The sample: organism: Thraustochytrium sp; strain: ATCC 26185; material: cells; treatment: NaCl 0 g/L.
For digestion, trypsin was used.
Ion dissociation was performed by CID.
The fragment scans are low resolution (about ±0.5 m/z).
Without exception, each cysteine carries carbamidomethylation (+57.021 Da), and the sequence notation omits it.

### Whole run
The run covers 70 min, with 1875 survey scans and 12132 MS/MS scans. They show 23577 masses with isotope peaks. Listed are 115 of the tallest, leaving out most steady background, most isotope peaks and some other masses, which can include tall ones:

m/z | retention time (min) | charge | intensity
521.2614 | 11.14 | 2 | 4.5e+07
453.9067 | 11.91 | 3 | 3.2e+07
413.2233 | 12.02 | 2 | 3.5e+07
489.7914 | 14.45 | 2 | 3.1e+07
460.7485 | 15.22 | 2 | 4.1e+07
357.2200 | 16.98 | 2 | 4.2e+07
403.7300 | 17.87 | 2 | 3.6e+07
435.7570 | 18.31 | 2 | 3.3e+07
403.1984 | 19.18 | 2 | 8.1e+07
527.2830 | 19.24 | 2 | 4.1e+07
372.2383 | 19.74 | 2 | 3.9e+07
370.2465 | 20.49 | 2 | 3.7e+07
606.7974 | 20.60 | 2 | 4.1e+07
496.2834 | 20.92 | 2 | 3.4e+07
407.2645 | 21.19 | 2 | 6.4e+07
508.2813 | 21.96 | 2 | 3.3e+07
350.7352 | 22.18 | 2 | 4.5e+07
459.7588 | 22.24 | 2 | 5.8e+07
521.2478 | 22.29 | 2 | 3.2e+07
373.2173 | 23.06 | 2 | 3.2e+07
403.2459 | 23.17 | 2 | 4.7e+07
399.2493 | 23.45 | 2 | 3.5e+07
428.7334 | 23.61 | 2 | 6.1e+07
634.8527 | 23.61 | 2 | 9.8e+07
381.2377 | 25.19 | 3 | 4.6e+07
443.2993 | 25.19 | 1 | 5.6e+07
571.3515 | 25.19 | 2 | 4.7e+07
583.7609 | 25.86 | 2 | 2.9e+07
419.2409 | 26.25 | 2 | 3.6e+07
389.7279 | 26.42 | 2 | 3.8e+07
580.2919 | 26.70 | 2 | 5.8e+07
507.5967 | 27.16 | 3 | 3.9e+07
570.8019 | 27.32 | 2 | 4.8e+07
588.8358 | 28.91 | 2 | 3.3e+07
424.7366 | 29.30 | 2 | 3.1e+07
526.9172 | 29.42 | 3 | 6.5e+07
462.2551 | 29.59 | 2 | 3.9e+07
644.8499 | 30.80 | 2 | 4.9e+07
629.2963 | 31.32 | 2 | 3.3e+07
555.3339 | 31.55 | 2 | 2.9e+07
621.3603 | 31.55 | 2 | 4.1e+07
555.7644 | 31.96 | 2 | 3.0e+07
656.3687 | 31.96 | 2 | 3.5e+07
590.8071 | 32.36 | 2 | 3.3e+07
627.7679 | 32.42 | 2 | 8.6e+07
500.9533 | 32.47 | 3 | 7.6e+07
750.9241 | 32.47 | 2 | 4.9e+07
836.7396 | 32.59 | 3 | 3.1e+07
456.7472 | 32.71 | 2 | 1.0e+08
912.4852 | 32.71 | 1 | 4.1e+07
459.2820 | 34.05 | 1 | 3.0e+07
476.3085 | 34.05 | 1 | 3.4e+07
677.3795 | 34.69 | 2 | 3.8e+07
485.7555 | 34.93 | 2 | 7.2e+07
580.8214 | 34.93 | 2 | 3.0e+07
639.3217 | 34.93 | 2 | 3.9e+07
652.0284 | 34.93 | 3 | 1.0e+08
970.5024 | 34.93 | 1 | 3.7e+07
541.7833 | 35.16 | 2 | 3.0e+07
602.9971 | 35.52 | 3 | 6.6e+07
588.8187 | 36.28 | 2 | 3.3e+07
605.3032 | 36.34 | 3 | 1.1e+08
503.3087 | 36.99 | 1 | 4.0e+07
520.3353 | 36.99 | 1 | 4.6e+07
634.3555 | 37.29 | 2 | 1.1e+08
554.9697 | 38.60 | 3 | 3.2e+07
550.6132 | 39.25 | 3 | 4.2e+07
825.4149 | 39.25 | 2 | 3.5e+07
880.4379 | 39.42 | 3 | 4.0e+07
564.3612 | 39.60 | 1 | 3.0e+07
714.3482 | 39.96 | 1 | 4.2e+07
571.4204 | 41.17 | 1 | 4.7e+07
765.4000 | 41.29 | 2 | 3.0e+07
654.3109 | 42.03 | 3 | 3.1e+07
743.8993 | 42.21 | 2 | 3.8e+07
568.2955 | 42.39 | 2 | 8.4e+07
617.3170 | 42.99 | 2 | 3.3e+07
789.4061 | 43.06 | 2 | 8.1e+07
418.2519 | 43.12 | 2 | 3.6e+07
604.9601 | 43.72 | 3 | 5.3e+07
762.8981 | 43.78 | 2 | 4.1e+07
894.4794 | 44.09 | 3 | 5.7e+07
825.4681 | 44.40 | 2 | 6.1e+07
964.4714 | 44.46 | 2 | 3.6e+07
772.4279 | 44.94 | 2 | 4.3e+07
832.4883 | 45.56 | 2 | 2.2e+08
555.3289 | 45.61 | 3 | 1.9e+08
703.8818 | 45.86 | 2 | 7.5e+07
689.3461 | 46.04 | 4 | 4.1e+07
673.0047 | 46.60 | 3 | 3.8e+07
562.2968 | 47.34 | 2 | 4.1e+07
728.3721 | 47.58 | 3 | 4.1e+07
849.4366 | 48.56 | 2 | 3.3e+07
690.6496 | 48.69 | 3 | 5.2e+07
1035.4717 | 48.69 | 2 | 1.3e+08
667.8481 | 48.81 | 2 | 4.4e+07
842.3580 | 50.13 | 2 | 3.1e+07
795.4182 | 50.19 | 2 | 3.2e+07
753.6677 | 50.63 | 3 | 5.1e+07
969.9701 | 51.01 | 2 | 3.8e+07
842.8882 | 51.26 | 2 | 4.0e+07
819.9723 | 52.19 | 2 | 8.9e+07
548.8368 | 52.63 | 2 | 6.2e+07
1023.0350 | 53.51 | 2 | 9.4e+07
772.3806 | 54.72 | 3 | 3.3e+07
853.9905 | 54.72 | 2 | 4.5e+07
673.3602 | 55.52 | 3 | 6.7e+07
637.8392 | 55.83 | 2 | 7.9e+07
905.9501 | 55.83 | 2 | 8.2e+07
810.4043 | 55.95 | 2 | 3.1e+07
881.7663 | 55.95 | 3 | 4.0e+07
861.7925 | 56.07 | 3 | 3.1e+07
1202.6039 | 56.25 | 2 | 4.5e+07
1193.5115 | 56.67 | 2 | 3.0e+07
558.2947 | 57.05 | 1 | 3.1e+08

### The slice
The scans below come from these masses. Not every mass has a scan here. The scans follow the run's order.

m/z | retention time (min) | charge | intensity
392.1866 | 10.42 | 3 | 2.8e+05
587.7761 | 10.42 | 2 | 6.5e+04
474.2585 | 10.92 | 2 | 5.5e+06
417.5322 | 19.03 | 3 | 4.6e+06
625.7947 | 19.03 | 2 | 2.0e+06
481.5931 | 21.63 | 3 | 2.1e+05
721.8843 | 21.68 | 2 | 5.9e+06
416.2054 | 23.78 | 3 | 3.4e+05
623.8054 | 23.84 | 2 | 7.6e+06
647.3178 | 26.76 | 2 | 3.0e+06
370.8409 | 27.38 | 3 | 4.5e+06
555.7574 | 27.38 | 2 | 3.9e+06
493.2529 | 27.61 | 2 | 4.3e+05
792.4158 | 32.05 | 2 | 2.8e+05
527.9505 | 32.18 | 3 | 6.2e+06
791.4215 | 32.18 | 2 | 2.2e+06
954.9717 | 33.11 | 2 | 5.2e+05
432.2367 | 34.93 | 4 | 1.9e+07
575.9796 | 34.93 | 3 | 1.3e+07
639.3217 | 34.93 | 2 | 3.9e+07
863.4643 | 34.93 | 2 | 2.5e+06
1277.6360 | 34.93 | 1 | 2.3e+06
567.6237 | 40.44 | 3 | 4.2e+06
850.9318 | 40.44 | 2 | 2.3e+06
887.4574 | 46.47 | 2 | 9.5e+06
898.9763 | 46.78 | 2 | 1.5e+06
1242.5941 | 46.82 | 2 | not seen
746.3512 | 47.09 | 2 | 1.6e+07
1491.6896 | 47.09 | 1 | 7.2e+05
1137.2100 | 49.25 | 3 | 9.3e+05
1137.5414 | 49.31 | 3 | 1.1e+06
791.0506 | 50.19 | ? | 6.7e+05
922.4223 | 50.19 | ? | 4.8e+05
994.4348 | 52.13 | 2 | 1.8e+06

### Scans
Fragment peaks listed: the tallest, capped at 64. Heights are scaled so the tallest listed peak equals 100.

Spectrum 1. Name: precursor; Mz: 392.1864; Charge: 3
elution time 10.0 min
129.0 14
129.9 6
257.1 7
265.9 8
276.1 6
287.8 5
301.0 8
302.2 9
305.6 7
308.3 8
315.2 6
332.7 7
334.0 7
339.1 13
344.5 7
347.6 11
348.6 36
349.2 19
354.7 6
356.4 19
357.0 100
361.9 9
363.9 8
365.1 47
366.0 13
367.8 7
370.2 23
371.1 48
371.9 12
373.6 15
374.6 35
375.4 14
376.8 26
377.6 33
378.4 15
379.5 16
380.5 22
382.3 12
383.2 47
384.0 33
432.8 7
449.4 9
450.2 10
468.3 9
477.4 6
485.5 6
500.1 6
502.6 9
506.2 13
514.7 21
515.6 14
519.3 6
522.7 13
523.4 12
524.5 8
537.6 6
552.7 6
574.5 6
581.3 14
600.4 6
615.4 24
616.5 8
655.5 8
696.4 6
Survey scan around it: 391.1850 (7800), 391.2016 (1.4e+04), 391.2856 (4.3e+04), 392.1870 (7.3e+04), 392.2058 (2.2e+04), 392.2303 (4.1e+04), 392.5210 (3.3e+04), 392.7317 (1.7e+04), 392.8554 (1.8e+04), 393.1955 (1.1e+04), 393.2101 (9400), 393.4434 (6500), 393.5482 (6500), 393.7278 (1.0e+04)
Ions assigned:
129.0: y1-H2O+
276.1: b2+
315.2: b3-H2O+
365.1: y6++
449.4: b8++
450.2: y8++
514.7: b9++ or y9++
581.3: y5+
Rank 1: FKGNM[Oxidation]GM[Oxidation]VMK (highly likely, 90%); FKGNM[Oxidation]GMVM[Oxidation]K (less likely, 10%)
The peaks do not settle the modification site.

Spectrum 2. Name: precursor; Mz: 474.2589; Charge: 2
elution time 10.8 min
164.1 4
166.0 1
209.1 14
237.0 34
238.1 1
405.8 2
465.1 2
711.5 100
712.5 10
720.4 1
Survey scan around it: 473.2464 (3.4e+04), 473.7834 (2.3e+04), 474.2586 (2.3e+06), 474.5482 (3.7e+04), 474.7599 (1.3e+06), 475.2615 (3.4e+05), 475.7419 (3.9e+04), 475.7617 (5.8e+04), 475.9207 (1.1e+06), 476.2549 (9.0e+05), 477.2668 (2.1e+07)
Ions assigned:
209.1: a2+
237.0: b2+
711.5: y7+
712.5: y7+ M+1
Rank 1: HVPGPEGVR (highly likely, 90%)

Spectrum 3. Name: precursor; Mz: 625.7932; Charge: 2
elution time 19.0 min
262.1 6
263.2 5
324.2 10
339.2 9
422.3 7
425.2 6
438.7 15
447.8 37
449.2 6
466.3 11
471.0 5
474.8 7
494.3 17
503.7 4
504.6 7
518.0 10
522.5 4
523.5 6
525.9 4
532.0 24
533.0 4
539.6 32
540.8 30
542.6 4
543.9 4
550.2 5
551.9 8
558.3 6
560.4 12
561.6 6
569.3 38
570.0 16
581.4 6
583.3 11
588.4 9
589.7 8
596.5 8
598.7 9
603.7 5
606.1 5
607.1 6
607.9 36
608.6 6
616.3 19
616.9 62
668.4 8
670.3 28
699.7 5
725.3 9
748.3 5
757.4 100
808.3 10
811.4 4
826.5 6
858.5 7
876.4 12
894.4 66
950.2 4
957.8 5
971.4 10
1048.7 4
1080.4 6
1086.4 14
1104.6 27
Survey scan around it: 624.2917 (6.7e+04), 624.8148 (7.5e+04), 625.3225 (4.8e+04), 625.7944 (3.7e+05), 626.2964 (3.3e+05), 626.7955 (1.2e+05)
Ions assigned:
262.1: y2+
339.2: b3-H2O+
425.2: y3+
438.7: y8-H2O++
447.8: y8++
466.3: a4+
494.3: b4+
560.4: y10-H2O++
569.3: y10++
581.4: b5+
583.3: y5+
616.9: parent-H2O++
668.4: b6+
670.3: y6+
725.3: b7+
757.4: y7+
826.5: b8+
876.4: y8-H2O+
894.4: y8+
971.4: b9-H2O+
1086.4: b10-H2O+
1104.6: b10+
Rank 1: LGWHSSGTYDK (almost certain, 99%)

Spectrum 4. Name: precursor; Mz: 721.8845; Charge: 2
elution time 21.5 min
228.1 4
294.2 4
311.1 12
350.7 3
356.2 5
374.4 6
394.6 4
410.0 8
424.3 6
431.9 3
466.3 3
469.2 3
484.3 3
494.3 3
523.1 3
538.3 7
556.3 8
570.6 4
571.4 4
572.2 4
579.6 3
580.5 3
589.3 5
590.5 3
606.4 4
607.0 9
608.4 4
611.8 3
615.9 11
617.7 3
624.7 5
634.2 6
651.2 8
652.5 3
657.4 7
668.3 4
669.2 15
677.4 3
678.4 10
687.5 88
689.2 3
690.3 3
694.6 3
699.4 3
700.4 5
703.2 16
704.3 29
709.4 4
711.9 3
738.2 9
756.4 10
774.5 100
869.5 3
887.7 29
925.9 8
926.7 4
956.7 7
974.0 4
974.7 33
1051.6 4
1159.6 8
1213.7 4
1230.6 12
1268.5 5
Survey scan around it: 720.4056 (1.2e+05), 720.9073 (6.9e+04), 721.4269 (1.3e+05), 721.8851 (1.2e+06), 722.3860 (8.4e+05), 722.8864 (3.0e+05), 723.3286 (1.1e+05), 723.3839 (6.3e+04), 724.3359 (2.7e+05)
Ions assigned:
356.2: y3-H2O+
374.4: y3+
538.3: b6-H2O+
556.3: b6+
607.0: y12-H2O++
615.9: y12++
652.5: b7-NH3+
687.5: y6+
756.4: b8+ or y7-H2O+
774.5: y7+
869.5: y8-H2O+
887.7: y8+
956.7: y9-H2O+
974.7: y9+
1051.6: b11-H2O+
1159.6: y11+
1213.7: y12-NH3+
1230.6: y12+
Rank 1: VIAGQSLSPSEQAR (almost certain, 99%)

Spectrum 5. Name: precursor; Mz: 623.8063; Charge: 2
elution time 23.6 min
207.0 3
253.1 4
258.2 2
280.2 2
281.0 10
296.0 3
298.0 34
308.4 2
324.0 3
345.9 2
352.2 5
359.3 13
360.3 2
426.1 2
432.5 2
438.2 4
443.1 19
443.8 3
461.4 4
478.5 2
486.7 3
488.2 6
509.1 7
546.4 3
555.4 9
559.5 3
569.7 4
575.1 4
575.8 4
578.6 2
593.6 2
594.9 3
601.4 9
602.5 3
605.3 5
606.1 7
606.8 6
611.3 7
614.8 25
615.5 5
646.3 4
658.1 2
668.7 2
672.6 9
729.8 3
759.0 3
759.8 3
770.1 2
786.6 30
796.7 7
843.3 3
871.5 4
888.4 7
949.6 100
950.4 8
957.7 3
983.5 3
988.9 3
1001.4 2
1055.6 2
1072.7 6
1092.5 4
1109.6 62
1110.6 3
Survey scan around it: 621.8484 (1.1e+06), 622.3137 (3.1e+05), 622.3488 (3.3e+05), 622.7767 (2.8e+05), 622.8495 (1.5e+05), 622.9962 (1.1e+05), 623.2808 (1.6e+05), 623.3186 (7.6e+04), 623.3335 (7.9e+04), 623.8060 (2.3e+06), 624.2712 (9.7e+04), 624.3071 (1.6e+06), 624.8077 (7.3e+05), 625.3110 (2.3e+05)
Ions assigned:
280.2: b2-H2O+
298.0: b2+
359.3: y3+
360.3: y3+ M+1
443.1: b3-H2O+
488.2: y4+
555.4: y9++
601.4: y5+
602.5: y5+ M+1
614.8: parent-H2O++
646.3: b5+
672.6: y6+
786.6: y7+
888.4: b7+
949.6: y8+
950.4: y8+ M+1
983.5: b8-H2O+
1001.4: b8+
1055.6: b9-NH3+
1072.7: b9+
1109.6: y9+
1110.6: y9+ M+1
Rank 1: HCYNALELAR (almost certain, 99%)

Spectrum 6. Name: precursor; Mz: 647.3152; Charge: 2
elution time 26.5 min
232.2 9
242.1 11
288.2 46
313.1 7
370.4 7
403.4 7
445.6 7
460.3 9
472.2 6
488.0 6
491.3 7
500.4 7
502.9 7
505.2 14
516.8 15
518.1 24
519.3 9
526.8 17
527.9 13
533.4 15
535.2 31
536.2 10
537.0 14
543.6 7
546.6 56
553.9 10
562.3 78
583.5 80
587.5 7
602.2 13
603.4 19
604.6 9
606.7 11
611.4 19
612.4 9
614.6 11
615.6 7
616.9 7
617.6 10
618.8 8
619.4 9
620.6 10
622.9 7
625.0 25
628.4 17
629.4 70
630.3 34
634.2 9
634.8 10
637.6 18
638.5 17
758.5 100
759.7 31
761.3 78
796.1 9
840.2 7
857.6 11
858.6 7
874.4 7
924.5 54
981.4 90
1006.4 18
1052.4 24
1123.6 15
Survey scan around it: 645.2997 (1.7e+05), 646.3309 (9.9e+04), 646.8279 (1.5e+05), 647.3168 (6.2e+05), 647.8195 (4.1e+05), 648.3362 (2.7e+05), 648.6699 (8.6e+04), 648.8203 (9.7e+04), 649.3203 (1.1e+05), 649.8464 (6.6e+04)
Ions assigned:
242.1: b3+
288.2: y2+
313.1: b4+
370.4: b5+
403.4: y3+
491.3: y8++
526.8: y9++
533.4: b6+
562.3: y10++
629.4: b7-H2O+ or y5-H2O+
761.3: y6+
874.4: b9-NH3+
924.5: y7+
981.4: y8+
1006.4: b10+
1052.4: y9+
1123.6: y10+
Rank 1: AVAAGYNPM[Oxidation]DLR (almost certain, 98%)

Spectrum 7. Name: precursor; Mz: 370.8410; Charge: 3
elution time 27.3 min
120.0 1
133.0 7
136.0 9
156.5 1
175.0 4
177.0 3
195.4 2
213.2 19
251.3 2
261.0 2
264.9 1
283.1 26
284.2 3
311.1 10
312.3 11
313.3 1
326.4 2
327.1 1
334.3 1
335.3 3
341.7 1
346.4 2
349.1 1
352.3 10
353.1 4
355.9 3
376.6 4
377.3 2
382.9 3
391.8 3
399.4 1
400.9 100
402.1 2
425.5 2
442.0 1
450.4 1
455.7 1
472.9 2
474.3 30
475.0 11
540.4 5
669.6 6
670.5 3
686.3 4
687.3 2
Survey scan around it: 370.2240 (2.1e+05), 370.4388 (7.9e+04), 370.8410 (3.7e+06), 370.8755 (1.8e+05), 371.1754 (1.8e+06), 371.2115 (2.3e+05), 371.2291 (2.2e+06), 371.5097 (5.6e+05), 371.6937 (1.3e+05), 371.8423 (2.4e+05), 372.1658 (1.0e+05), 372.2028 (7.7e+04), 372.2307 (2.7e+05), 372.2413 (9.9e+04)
Ions assigned:
136.0: immonium Y
213.2: y3++
283.1: a2+
311.1: b2+
312.3: y2+
400.9: y6++
474.3: y7++
540.4: y4+
686.3: b5+
Rank 1: YFMEDIHR (almost certain, 99%)

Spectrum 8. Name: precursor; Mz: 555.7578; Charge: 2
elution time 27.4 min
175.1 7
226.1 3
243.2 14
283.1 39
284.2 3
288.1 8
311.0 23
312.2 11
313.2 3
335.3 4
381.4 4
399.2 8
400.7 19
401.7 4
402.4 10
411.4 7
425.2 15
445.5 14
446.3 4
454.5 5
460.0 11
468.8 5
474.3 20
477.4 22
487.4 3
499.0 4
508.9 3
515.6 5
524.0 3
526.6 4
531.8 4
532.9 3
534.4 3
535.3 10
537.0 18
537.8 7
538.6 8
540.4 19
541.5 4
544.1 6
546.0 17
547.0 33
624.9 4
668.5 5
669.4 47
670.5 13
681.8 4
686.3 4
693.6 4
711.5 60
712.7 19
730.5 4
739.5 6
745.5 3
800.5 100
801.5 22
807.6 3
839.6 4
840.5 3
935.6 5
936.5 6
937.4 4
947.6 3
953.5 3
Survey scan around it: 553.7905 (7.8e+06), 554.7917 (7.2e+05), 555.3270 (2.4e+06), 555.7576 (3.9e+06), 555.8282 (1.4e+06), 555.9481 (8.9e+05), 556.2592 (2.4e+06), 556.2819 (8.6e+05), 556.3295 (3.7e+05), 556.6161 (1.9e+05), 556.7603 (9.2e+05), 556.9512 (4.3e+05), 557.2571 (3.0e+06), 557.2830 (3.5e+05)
The same neutral mass as scan 7, in a different charge state and at about the same time. Recurring here: that scan's b5+, y2+, y4+, y6++ and y7++.
Ions assigned:
175.1: y1+
283.1: a2+
312.2: y2+
400.7: y6++
425.2: y3+
474.3: y7++
540.4: y4+
541.5: y4+ M+1
547.0: parent-H2O++
669.4: y5+
670.5: y5+ M+1
686.3: b5+
800.5: y6+
801.5: y6+ M+1
936.5: b7+
937.4: b7+ M+1
947.6: y7+
Rank 1: YFMEDIHR (almost certain, 99%)

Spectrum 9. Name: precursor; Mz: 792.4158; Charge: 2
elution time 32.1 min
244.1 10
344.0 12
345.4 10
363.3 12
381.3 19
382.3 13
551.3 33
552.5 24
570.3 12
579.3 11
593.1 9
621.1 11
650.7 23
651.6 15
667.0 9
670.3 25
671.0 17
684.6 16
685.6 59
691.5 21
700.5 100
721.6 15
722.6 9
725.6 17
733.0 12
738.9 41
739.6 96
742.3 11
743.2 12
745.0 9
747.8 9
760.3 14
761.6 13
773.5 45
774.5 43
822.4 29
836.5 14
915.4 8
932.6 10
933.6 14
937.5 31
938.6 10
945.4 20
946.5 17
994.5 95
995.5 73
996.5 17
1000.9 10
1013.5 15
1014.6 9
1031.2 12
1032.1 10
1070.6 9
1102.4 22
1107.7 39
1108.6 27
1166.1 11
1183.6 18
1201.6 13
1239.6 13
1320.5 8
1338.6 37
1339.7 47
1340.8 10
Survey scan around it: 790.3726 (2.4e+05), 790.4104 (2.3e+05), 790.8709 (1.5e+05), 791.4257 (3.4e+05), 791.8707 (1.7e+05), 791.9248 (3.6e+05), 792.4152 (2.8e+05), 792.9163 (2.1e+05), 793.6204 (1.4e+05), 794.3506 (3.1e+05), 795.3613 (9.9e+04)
Ions assigned:
244.1: y2+
363.3: y3-H2O+
381.3: y3+
551.3: y5+
570.3: b5-H2O+
721.6: y7+
722.6: y7+ M+1
742.3: b7-H2O+
760.3: b7+
822.4: y8+
937.5: y9+
938.6: y9+ M+1
994.5: y10+
995.5: y10+ M+1
1013.5: b10-H2O+
1014.6: b10-H2O+ M+1
1102.4: b11+
1107.7: y11+
1108.6: y11+ M+1
1183.6: b12-H2O+
1201.6: b12+
1338.6: b13+
1339.7: y13+
1340.8: y13+ M+1
Rank 1: LETMLGDTAVAVHPK at M+2 (almost certain, 99%)

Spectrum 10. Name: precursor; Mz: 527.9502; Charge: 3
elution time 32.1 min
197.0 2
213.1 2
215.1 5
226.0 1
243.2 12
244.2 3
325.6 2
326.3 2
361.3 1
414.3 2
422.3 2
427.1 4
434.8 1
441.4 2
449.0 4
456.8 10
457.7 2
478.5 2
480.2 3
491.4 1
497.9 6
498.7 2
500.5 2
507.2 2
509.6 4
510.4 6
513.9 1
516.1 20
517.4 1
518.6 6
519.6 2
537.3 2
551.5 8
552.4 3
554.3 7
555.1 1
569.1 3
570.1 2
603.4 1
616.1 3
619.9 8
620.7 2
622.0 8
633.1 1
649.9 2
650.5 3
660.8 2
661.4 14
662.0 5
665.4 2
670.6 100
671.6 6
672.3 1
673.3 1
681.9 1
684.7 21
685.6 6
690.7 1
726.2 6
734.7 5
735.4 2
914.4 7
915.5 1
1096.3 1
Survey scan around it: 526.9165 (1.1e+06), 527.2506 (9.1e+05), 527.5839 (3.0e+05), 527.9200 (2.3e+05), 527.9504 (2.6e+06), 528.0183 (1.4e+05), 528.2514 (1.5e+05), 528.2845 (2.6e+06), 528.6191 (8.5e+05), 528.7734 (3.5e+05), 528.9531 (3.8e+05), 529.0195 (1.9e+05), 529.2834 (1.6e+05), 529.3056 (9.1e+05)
Ions assigned:
243.2: b2+
480.2: y4+
497.9: y10++
516.1: b10++
551.5: y5+
552.4: y5+ M+1
554.3: y11++
619.9: y12++
650.5: y6+
670.6: y13++
Rank 1: LETMLGDTAVAVHPK (almost certain, 99%)

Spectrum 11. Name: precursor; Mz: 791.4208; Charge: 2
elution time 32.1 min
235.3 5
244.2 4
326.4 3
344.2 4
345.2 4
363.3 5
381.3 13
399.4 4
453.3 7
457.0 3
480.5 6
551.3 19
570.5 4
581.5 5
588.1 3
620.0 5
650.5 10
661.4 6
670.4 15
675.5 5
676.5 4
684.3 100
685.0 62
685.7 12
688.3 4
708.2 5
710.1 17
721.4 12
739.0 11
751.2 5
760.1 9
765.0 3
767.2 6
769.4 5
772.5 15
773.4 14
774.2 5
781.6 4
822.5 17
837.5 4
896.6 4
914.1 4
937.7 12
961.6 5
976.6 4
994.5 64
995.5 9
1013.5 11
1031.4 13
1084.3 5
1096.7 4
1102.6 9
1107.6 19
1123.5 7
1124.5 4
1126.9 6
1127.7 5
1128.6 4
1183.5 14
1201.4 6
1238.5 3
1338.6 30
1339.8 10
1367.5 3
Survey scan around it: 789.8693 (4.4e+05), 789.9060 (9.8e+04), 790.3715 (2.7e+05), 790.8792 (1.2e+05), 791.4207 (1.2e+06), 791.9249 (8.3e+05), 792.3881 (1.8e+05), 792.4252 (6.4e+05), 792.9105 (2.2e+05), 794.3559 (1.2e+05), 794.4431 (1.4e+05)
The same neutral mass as scan 10, in a different charge state and at about the same time. Shared peaks include that scan's y5+, y6+, y12++ and y13++.
Ions assigned:
244.2: y2+
326.4: b3-H2O+
344.2: b3+
363.3: y3-H2O+
381.3: y3+
551.3: y5+
570.5: b5-H2O+
620.0: y12++
650.5: y6+
670.4: y13++
721.4: y7+
822.5: y8+
937.7: y9+
976.6: y10-H2O+
994.5: y10+
995.5: y10+ M+1
1013.5: b10-H2O+
1031.4: b10+
1102.6: b11+
1107.6: y11+
1183.5: b12-H2O+
1238.5: y12+
1338.6: b13+
Rank 1: LETMLGDTAVAVHPK (almost certain, 99%)

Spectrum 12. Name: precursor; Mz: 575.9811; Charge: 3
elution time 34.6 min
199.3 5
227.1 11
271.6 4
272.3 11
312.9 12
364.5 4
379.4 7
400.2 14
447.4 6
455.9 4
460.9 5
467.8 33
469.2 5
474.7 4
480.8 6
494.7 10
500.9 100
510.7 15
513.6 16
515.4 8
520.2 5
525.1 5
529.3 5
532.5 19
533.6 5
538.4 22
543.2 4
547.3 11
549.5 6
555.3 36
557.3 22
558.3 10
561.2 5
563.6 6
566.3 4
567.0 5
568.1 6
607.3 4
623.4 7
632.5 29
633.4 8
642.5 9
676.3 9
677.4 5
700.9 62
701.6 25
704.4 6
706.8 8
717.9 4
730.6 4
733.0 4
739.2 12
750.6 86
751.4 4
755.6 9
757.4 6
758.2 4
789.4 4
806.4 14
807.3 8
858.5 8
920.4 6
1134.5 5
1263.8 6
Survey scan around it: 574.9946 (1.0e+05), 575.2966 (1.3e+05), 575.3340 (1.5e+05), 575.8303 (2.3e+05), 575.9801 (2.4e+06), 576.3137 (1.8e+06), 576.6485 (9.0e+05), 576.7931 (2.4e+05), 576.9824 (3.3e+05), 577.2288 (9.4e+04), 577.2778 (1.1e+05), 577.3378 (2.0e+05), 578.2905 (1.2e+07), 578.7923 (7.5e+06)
Ions assigned:
199.3: a2+
227.1: b2+
272.3: y2+
400.2: y3+
460.9: y7++
467.8: y11+++
500.9: y12+++
510.7: y8++
513.6: y4+
532.5: y13-H2O+++
538.4: y13+++
568.1: y9++
607.3: b10++
632.5: y10++
642.5: y5+
700.9: y11++
750.6: y12++
757.4: y6+
806.4: b7+
920.4: y7+
1134.5: y9+
1263.8: y10+
Rank 1: LLVHEDVYDELKPR (almost certain, 99%)

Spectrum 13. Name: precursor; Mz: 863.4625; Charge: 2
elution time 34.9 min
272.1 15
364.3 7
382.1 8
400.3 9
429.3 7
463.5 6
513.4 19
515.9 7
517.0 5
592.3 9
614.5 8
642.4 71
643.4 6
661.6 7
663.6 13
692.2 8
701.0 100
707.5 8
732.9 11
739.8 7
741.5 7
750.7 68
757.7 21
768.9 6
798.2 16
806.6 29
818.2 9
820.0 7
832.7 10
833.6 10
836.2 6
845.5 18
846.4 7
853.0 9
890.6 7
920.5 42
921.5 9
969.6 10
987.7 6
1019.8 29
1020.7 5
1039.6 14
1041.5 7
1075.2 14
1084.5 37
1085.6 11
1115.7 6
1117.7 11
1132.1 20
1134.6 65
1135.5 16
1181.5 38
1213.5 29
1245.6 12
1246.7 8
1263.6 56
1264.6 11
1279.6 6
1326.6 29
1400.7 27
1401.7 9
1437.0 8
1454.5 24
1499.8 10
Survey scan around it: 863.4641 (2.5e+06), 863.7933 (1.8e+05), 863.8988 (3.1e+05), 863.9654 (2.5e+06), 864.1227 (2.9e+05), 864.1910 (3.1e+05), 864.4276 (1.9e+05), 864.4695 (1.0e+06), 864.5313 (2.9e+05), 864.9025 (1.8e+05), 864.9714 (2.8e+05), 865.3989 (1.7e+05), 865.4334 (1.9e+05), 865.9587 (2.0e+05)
Same neutral mass as scan 12, at another charge and at about the same time. Recurring here: that scan's y3+, y4+, y5+, y7+, y9+, y10+, y11++ and y12++.
Ions assigned:
272.1: y2+
382.1: y3-H2O+
400.3: y3+
463.5: b4+
513.4: y4+
592.3: b5+
642.4: y5+
643.4: y5+ M+1
701.0: y11++
707.5: b6+
741.5: y12-H2O++
750.7: y12++
806.6: b7+
920.5: y7+
921.5: y7+ M+1
969.6: b8+
1019.8: y8+
1020.7: y8+ M+1
1084.5: b9+
1085.6: b9+ M+1
1134.6: y9+
1135.5: y9+ M+1
1213.5: b10+
1245.6: y10-H2O+
1263.6: y10+
1264.6: y10+ M+1
1326.6: b11+
1400.7: y11+
1401.7: y11+ M+1
1454.5: b12+
1499.8: y12+
Rank 1: LLVHEDVYDELKPR (almost certain, 99%)

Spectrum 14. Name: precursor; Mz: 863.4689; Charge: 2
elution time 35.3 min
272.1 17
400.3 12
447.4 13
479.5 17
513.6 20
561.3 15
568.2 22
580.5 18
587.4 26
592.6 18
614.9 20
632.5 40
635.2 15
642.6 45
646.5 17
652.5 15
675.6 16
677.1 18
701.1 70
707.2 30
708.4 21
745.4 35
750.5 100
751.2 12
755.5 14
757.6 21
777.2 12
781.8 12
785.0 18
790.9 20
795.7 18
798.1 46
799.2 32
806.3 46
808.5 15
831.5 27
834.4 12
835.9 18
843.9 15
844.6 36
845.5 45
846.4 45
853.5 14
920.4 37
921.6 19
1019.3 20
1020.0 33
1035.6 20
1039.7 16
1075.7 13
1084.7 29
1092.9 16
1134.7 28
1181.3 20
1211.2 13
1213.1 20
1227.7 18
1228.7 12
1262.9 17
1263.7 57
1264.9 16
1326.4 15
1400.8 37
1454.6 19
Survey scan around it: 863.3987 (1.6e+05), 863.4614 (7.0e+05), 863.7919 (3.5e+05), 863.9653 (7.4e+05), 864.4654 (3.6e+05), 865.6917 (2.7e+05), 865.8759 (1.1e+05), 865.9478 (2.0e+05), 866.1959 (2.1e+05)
Same neutral mass as scan 12, in a different charge state. The peaks in common include scan 12's y6+, y7+, y9+, y9++, y10+, y10++, y11++ and y12++.
Ions assigned:
272.1: y2+
400.3: y3+
513.6: y4+
568.2: y9++
592.6: b5+
632.5: y10++
642.6: y5+
701.1: y11++
707.2: b6+
750.5: y12++
757.6: y6+
806.3: b7+
920.4: y7+
1084.7: b9+
1134.7: y9+
1263.7: y10+
1264.9: y10+ M+1
1400.8: y11+
Rank 1: LLVHEDVYDELKPR (almost certain, 99%)

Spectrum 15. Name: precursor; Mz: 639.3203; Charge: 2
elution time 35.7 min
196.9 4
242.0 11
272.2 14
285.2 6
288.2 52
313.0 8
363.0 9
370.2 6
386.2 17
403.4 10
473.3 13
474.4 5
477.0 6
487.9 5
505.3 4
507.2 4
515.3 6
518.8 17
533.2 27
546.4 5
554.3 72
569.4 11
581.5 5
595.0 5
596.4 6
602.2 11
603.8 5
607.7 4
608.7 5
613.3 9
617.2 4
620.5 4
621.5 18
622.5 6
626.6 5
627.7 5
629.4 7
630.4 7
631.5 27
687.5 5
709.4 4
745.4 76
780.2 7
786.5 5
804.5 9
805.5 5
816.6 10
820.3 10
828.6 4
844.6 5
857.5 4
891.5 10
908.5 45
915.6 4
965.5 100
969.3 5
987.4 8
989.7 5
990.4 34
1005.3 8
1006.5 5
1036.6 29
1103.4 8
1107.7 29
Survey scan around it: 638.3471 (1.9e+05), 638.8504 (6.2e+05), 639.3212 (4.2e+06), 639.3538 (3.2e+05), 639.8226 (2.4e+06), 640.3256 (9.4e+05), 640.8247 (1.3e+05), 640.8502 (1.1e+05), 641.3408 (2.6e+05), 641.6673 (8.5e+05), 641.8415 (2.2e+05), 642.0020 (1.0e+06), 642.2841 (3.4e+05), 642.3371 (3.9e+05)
Against scan 6, the neutral mass is about 15.99 Da lighter. The peaks in common include scan 6's b3+, b4+, b5+, b6+, y2+ and y3+. Shifted by that mass: scan 6's b10+ to 990.4, y6+ to 745.4, y7+ to 908.5, y8+ to 965.5, y9+ to 1036.6.
Ions assigned:
242.0: b3+
285.2: a4+
288.2: y2+
313.0: b4+
370.2: b5+
386.2: y3-NH3+
403.4: y3+
515.3: b6-H2O+
518.8: y9++
533.2: b6+
554.3: y10++
613.3: y5-H2O+
629.4: b7-H2O+
631.5: y5+
745.4: y6+
857.5: b9-H2O+
891.5: y7-NH3+
908.5: y7+
965.5: y8+
990.4: b10+
1036.6: y9+
1107.7: y10+
Rank 1: AVAAGYNPMDLR (almost certain, 99%)

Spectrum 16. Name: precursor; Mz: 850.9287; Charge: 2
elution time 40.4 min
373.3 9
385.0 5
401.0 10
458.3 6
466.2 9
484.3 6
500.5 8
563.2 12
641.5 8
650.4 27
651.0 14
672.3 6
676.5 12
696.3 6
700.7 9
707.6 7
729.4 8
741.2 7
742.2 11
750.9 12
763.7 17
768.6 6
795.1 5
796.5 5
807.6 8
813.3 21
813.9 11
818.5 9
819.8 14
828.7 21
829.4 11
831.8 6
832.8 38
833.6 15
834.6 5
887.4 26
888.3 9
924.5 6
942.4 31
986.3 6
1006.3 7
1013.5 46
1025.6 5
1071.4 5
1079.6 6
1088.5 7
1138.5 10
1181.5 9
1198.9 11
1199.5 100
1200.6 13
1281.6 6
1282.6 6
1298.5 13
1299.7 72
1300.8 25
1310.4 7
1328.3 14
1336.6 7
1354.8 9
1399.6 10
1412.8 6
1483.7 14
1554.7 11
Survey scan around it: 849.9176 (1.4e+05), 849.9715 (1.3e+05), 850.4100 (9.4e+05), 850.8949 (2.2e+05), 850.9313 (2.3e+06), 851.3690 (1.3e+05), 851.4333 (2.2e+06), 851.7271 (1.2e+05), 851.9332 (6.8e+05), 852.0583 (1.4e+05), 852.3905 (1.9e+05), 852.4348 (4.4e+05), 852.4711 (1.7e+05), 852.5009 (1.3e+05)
Ions assigned:
484.3: b5-H2O+
563.2: y5+
750.9: y13++
807.6: y14++
813.3: y7+
924.5: y8-H2O+
942.4: y8+
1013.5: y9+
1025.6: b9+
1138.5: b10+
1181.5: y10-H2O+
1199.5: y10+
1200.6: y10+ M+1
1281.6: y11-NH3+
1282.6: y11-NH3+ M+1
1298.5: y11+
1336.6: b12-H2O+
1354.8: b12+
1399.6: y12+
1483.7: b13+
1554.7: b14+
Rank 1: SLTTVWAEHLSEEAK (almost certain, 99%)

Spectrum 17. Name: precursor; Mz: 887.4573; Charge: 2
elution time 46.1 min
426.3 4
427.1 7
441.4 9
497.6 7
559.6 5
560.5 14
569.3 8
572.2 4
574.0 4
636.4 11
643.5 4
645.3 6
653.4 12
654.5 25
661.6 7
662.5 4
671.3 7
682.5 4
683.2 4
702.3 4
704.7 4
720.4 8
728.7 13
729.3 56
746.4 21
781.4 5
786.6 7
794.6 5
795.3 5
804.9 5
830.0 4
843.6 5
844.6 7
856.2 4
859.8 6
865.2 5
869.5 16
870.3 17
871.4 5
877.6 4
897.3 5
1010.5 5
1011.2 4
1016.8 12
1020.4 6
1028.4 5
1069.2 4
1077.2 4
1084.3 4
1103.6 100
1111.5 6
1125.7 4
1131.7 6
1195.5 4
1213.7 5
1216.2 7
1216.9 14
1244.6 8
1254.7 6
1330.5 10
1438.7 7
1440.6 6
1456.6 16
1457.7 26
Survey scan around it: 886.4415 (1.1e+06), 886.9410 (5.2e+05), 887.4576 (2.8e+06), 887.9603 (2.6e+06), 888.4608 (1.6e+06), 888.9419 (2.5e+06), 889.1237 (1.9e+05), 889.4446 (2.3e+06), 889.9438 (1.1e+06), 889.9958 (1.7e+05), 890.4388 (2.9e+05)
Ions assigned:
426.3: b4-H2O+
427.1: b4-NH3+
643.5: a6+
645.3: y7+
653.4: b6-H2O+
671.3: b6+
729.3: y8-NH3+
746.4: y8+
1010.5: b9-H2O+
1028.4: b9+
1103.6: y11+
1216.9: y12+
1330.5: y13+
Rank 1: QTDVNLPFITADASGPK (highly likely, 90%)

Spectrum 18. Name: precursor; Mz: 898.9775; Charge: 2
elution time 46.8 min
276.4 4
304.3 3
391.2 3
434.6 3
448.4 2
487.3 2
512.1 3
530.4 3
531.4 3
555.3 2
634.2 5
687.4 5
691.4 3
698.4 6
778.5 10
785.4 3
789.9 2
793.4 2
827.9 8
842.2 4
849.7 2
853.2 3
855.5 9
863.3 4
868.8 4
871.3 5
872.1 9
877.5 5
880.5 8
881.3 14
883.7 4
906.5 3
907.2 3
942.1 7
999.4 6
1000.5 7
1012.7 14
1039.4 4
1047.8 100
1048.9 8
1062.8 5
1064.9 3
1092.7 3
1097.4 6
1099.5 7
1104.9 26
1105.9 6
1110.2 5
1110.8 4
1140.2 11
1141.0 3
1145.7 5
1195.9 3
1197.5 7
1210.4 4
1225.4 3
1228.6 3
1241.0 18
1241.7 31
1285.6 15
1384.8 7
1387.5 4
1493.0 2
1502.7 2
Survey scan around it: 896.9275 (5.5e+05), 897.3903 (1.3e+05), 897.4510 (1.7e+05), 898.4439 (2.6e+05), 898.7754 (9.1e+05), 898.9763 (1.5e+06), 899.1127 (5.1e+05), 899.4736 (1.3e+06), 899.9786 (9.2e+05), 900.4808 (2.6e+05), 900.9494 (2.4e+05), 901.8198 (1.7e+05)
Ions assigned:
512.1: b5+
687.4: y6+
698.4: b7+
785.4: b8+
1012.7: y9+
1092.7: b11-H2O+
1099.5: y10+
1228.6: y11+
1285.6: y12+
1384.8: y13+
Rank 1: IN[Deamidated]AIVGESPDLGVENLR (highly likely, 85%); another sequence or form (less likely, 15%)

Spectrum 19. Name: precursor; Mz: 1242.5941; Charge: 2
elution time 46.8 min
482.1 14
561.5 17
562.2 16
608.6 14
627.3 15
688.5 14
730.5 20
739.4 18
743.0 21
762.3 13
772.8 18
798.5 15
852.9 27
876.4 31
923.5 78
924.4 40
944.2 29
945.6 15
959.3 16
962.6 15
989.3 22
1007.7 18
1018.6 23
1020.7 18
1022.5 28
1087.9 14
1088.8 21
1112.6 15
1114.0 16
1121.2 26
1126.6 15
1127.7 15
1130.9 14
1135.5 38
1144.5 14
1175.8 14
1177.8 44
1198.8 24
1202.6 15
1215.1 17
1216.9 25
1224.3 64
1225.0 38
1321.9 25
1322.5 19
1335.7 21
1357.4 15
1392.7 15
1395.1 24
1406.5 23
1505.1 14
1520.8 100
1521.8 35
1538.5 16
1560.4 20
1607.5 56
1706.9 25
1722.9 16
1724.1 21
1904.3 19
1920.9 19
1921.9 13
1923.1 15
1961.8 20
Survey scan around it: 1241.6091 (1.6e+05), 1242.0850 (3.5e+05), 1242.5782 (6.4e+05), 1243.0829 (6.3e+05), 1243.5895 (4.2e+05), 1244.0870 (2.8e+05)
Ions assigned:
923.5: y8+
924.4: y8+ M+1
944.2: b8-H2O+
962.6: b8+
1022.5: y9+
1121.2: y21++
1135.5: y10+
1144.5: b11-NH3+
1321.9: y12+
1392.7: y13+
1520.8: y15+
1521.8: y15+ M+1
1722.9: y17+
1724.1: y17+ M+1
1920.9: y19+
1921.9: y19+ M+1
1961.8: b19+
Rank 1: LQCCPTSDGAASVIVASEDFVKK at M+2 (more likely than not, 80%); LQ[Deamidated]CCPTSDGAASVIVASEDFVKK at M+1 (less likely, 15%)
The extra dalton could be deamidation or an isotope peak.

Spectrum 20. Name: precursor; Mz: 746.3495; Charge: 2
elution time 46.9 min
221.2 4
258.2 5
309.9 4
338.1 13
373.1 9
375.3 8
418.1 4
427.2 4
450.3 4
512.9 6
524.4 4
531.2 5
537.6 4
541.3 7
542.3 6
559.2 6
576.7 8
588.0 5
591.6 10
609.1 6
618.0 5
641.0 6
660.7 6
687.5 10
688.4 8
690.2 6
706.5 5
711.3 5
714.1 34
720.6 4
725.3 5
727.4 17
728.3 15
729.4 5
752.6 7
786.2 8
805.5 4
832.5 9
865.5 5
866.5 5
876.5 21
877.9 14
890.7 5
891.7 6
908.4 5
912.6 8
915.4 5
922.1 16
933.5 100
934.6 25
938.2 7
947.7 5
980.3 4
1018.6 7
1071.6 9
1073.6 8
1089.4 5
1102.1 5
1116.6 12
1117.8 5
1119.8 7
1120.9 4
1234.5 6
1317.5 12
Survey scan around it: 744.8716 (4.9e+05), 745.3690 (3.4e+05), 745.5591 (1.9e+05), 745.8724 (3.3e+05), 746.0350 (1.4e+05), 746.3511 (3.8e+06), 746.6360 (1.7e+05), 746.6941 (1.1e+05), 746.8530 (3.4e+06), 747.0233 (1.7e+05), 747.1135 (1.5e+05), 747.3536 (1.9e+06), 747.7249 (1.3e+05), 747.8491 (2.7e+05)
Ions assigned:
258.2: b2+
373.1: b3+
541.3: b5-H2O+
559.2: b5+
591.6: y5+
618.0: y12++
706.5: y6+
876.5: y8+
915.4: y9-H2O+
933.5: y9+
934.6: y9+ M+1
1071.6: b11-H2O+
1089.4: b11+
1119.8: y11+
1120.9: y11+ M+1
1234.5: y12+
1317.5: b13+
Rank 1: WADSVGGLDGMIDR (almost certain, 99%)

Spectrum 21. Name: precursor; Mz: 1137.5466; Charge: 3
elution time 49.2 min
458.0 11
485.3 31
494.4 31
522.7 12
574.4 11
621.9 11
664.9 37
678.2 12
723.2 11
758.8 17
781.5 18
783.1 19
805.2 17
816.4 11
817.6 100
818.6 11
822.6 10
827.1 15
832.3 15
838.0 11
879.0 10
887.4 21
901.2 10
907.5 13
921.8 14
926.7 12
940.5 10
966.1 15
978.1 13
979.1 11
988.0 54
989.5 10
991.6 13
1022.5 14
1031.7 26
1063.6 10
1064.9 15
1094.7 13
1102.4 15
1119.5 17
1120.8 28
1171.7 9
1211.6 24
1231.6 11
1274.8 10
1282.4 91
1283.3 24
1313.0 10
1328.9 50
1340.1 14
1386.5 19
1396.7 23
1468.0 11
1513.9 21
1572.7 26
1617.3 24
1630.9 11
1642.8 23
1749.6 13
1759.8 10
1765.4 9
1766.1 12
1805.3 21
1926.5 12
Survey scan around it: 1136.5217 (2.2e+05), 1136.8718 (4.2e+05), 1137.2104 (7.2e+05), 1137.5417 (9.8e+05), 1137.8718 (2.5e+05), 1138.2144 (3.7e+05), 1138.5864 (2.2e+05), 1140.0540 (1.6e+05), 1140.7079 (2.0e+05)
Ions assigned:
494.4: y9++
664.9: y12++
817.6: y7+
818.6: y7+ M+1
822.6: y15++
879.0: y16++
988.0: y9+
1231.6: y11+ or b23-H2O++
1282.4: y23++
1328.9: y12+
1340.1: y24++
1396.7: y25++ or a13+
1468.0: y27++
1572.7: y14+
Rank 1: DCAEAALDSYKQ[Deamidated]AQTIAEDPEDGLPPTHPIR at M+1 (less likely, 35%); DCAEAALDSYKQAQTIAEDPEDGLPPTHPIR at M+2 (less likely, 30%); DCAEAALDSYKQAQ[Deamidated]TIAEDPEDGLPPTHPIR at M+1 (less likely, 25%)
The extra dalton could be deamidation or an isotope peak.

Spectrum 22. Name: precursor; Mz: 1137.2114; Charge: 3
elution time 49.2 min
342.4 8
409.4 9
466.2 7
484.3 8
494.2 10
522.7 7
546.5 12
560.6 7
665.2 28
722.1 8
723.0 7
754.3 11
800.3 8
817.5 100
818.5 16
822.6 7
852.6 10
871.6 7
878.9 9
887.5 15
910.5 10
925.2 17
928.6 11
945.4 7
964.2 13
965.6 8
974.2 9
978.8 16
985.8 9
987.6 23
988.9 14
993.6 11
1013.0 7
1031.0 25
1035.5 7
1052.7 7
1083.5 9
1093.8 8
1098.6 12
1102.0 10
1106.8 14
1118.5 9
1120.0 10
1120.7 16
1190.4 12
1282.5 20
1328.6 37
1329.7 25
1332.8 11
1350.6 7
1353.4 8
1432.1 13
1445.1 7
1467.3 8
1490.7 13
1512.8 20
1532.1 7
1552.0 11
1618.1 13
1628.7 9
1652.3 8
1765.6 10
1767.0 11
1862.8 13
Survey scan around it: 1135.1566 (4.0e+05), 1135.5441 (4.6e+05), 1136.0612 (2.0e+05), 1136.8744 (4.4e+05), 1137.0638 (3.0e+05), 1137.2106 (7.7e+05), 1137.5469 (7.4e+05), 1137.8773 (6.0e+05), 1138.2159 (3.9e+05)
Ions assigned:
409.4: y7++
466.2: y8++
494.2: y9++
665.2: y12++
817.5: y7+
818.5: y7+ M+1
822.6: y15++
878.9: y16++
978.8: y27+++
987.6: y9+
993.6: y18++
1098.6: y30+++
1282.5: y23++
1328.6: y12+
1329.7: y12+ M+1
1432.1: y26++
1467.3: y27++
1512.8: b28++
1532.1: y28++
1618.1: b30++
1765.6: b16+
Rank 1: DCAEAALDSYKQAQTIAEDPEDGLPPTHPIR at M+1 (more likely than not, 75%); DCAEAALDSYKQ[Deamidated]AQTIAEDPEDGLPPTHPIR (less likely, 20%)
The extra dalton could be deamidation or an isotope peak.

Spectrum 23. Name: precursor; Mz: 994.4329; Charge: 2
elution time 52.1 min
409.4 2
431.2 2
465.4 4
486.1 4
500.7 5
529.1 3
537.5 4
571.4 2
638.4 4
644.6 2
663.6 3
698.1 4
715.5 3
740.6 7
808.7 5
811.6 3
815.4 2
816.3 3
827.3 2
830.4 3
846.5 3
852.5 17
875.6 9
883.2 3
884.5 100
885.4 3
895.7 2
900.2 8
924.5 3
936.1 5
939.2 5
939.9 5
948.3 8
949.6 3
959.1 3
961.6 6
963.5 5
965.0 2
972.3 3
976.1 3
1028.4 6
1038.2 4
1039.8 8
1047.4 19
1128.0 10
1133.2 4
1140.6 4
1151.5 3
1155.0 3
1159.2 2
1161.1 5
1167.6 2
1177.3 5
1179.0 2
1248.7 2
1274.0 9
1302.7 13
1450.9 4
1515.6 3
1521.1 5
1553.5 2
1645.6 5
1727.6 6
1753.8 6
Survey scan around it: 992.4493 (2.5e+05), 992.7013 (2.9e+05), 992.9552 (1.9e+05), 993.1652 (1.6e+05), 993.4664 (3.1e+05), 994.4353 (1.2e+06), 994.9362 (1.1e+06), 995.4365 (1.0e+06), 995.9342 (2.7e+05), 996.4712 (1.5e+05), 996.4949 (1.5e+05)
Ions assigned:
740.6: y5+
811.6: y6+
830.4: b7-H2O+
875.6: y14-H2O++
884.5: y14++
924.5: y7+
949.6: b8+
1039.8: y8+
1140.6: y9+
1248.7: b11+
1450.9: y11+
Rank 1: GYPGYM[Oxidation]YTDLACLYER (highly likely, 90%)

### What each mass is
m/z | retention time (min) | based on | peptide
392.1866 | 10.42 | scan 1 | FKGNM[Oxidation]GM[Oxidation]VMK (site uncertain)
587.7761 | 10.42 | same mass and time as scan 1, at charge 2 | FKGNM[Oxidation]GM[Oxidation]VMK (site uncertain)
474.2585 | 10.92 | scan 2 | HVPGPEGVR
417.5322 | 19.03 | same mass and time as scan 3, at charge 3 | LGWHSSGTYDK
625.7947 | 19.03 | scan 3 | LGWHSSGTYDK
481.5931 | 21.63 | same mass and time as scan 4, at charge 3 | VIAGQSLSPSEQAR
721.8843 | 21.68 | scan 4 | VIAGQSLSPSEQAR
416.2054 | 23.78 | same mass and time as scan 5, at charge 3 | HCYNALELAR
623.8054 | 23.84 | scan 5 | HCYNALELAR
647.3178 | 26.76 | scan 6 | AVAAGYNPM[Oxidation]DLR
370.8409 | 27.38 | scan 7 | YFMEDIHR
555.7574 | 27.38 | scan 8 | YFMEDIHR
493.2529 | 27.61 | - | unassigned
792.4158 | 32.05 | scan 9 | LETMLGDTAVAVHPK at M+2
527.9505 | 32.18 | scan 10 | LETMLGDTAVAVHPK
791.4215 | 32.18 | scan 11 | LETMLGDTAVAVHPK
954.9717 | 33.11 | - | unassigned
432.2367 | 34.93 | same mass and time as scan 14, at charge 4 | LLVHEDVYDELKPR
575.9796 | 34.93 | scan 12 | LLVHEDVYDELKPR
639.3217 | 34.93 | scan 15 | AVAAGYNPMDLR
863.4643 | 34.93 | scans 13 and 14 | LLVHEDVYDELKPR
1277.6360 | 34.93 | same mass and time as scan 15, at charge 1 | AVAAGYNPMDLR
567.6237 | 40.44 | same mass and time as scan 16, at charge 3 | SLTTVWAEHLSEEAK
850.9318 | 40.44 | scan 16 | SLTTVWAEHLSEEAK
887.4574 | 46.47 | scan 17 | QTDVNLPFITADASGPK
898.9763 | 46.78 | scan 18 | IN[Deamidated]AIVGESPDLGVENLR
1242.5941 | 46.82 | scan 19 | LQCCPTSDGAASVIVASEDFVKK at M+2 (uncertain)
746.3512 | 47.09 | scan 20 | WADSVGGLDGMIDR
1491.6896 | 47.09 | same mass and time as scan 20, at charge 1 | WADSVGGLDGMIDR
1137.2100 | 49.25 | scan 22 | DCAEAALDSYKQAQTIAEDPEDGLPPTHPIR at M+1 (uncertain)
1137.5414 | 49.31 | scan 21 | DCAEAALDSYKQ[Deamidated]AQTIAEDPEDGLPPTHPIR at M+1 (uncertain)
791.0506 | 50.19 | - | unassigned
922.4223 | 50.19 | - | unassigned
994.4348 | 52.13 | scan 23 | GYPGYM[Oxidation]YTDLACLYER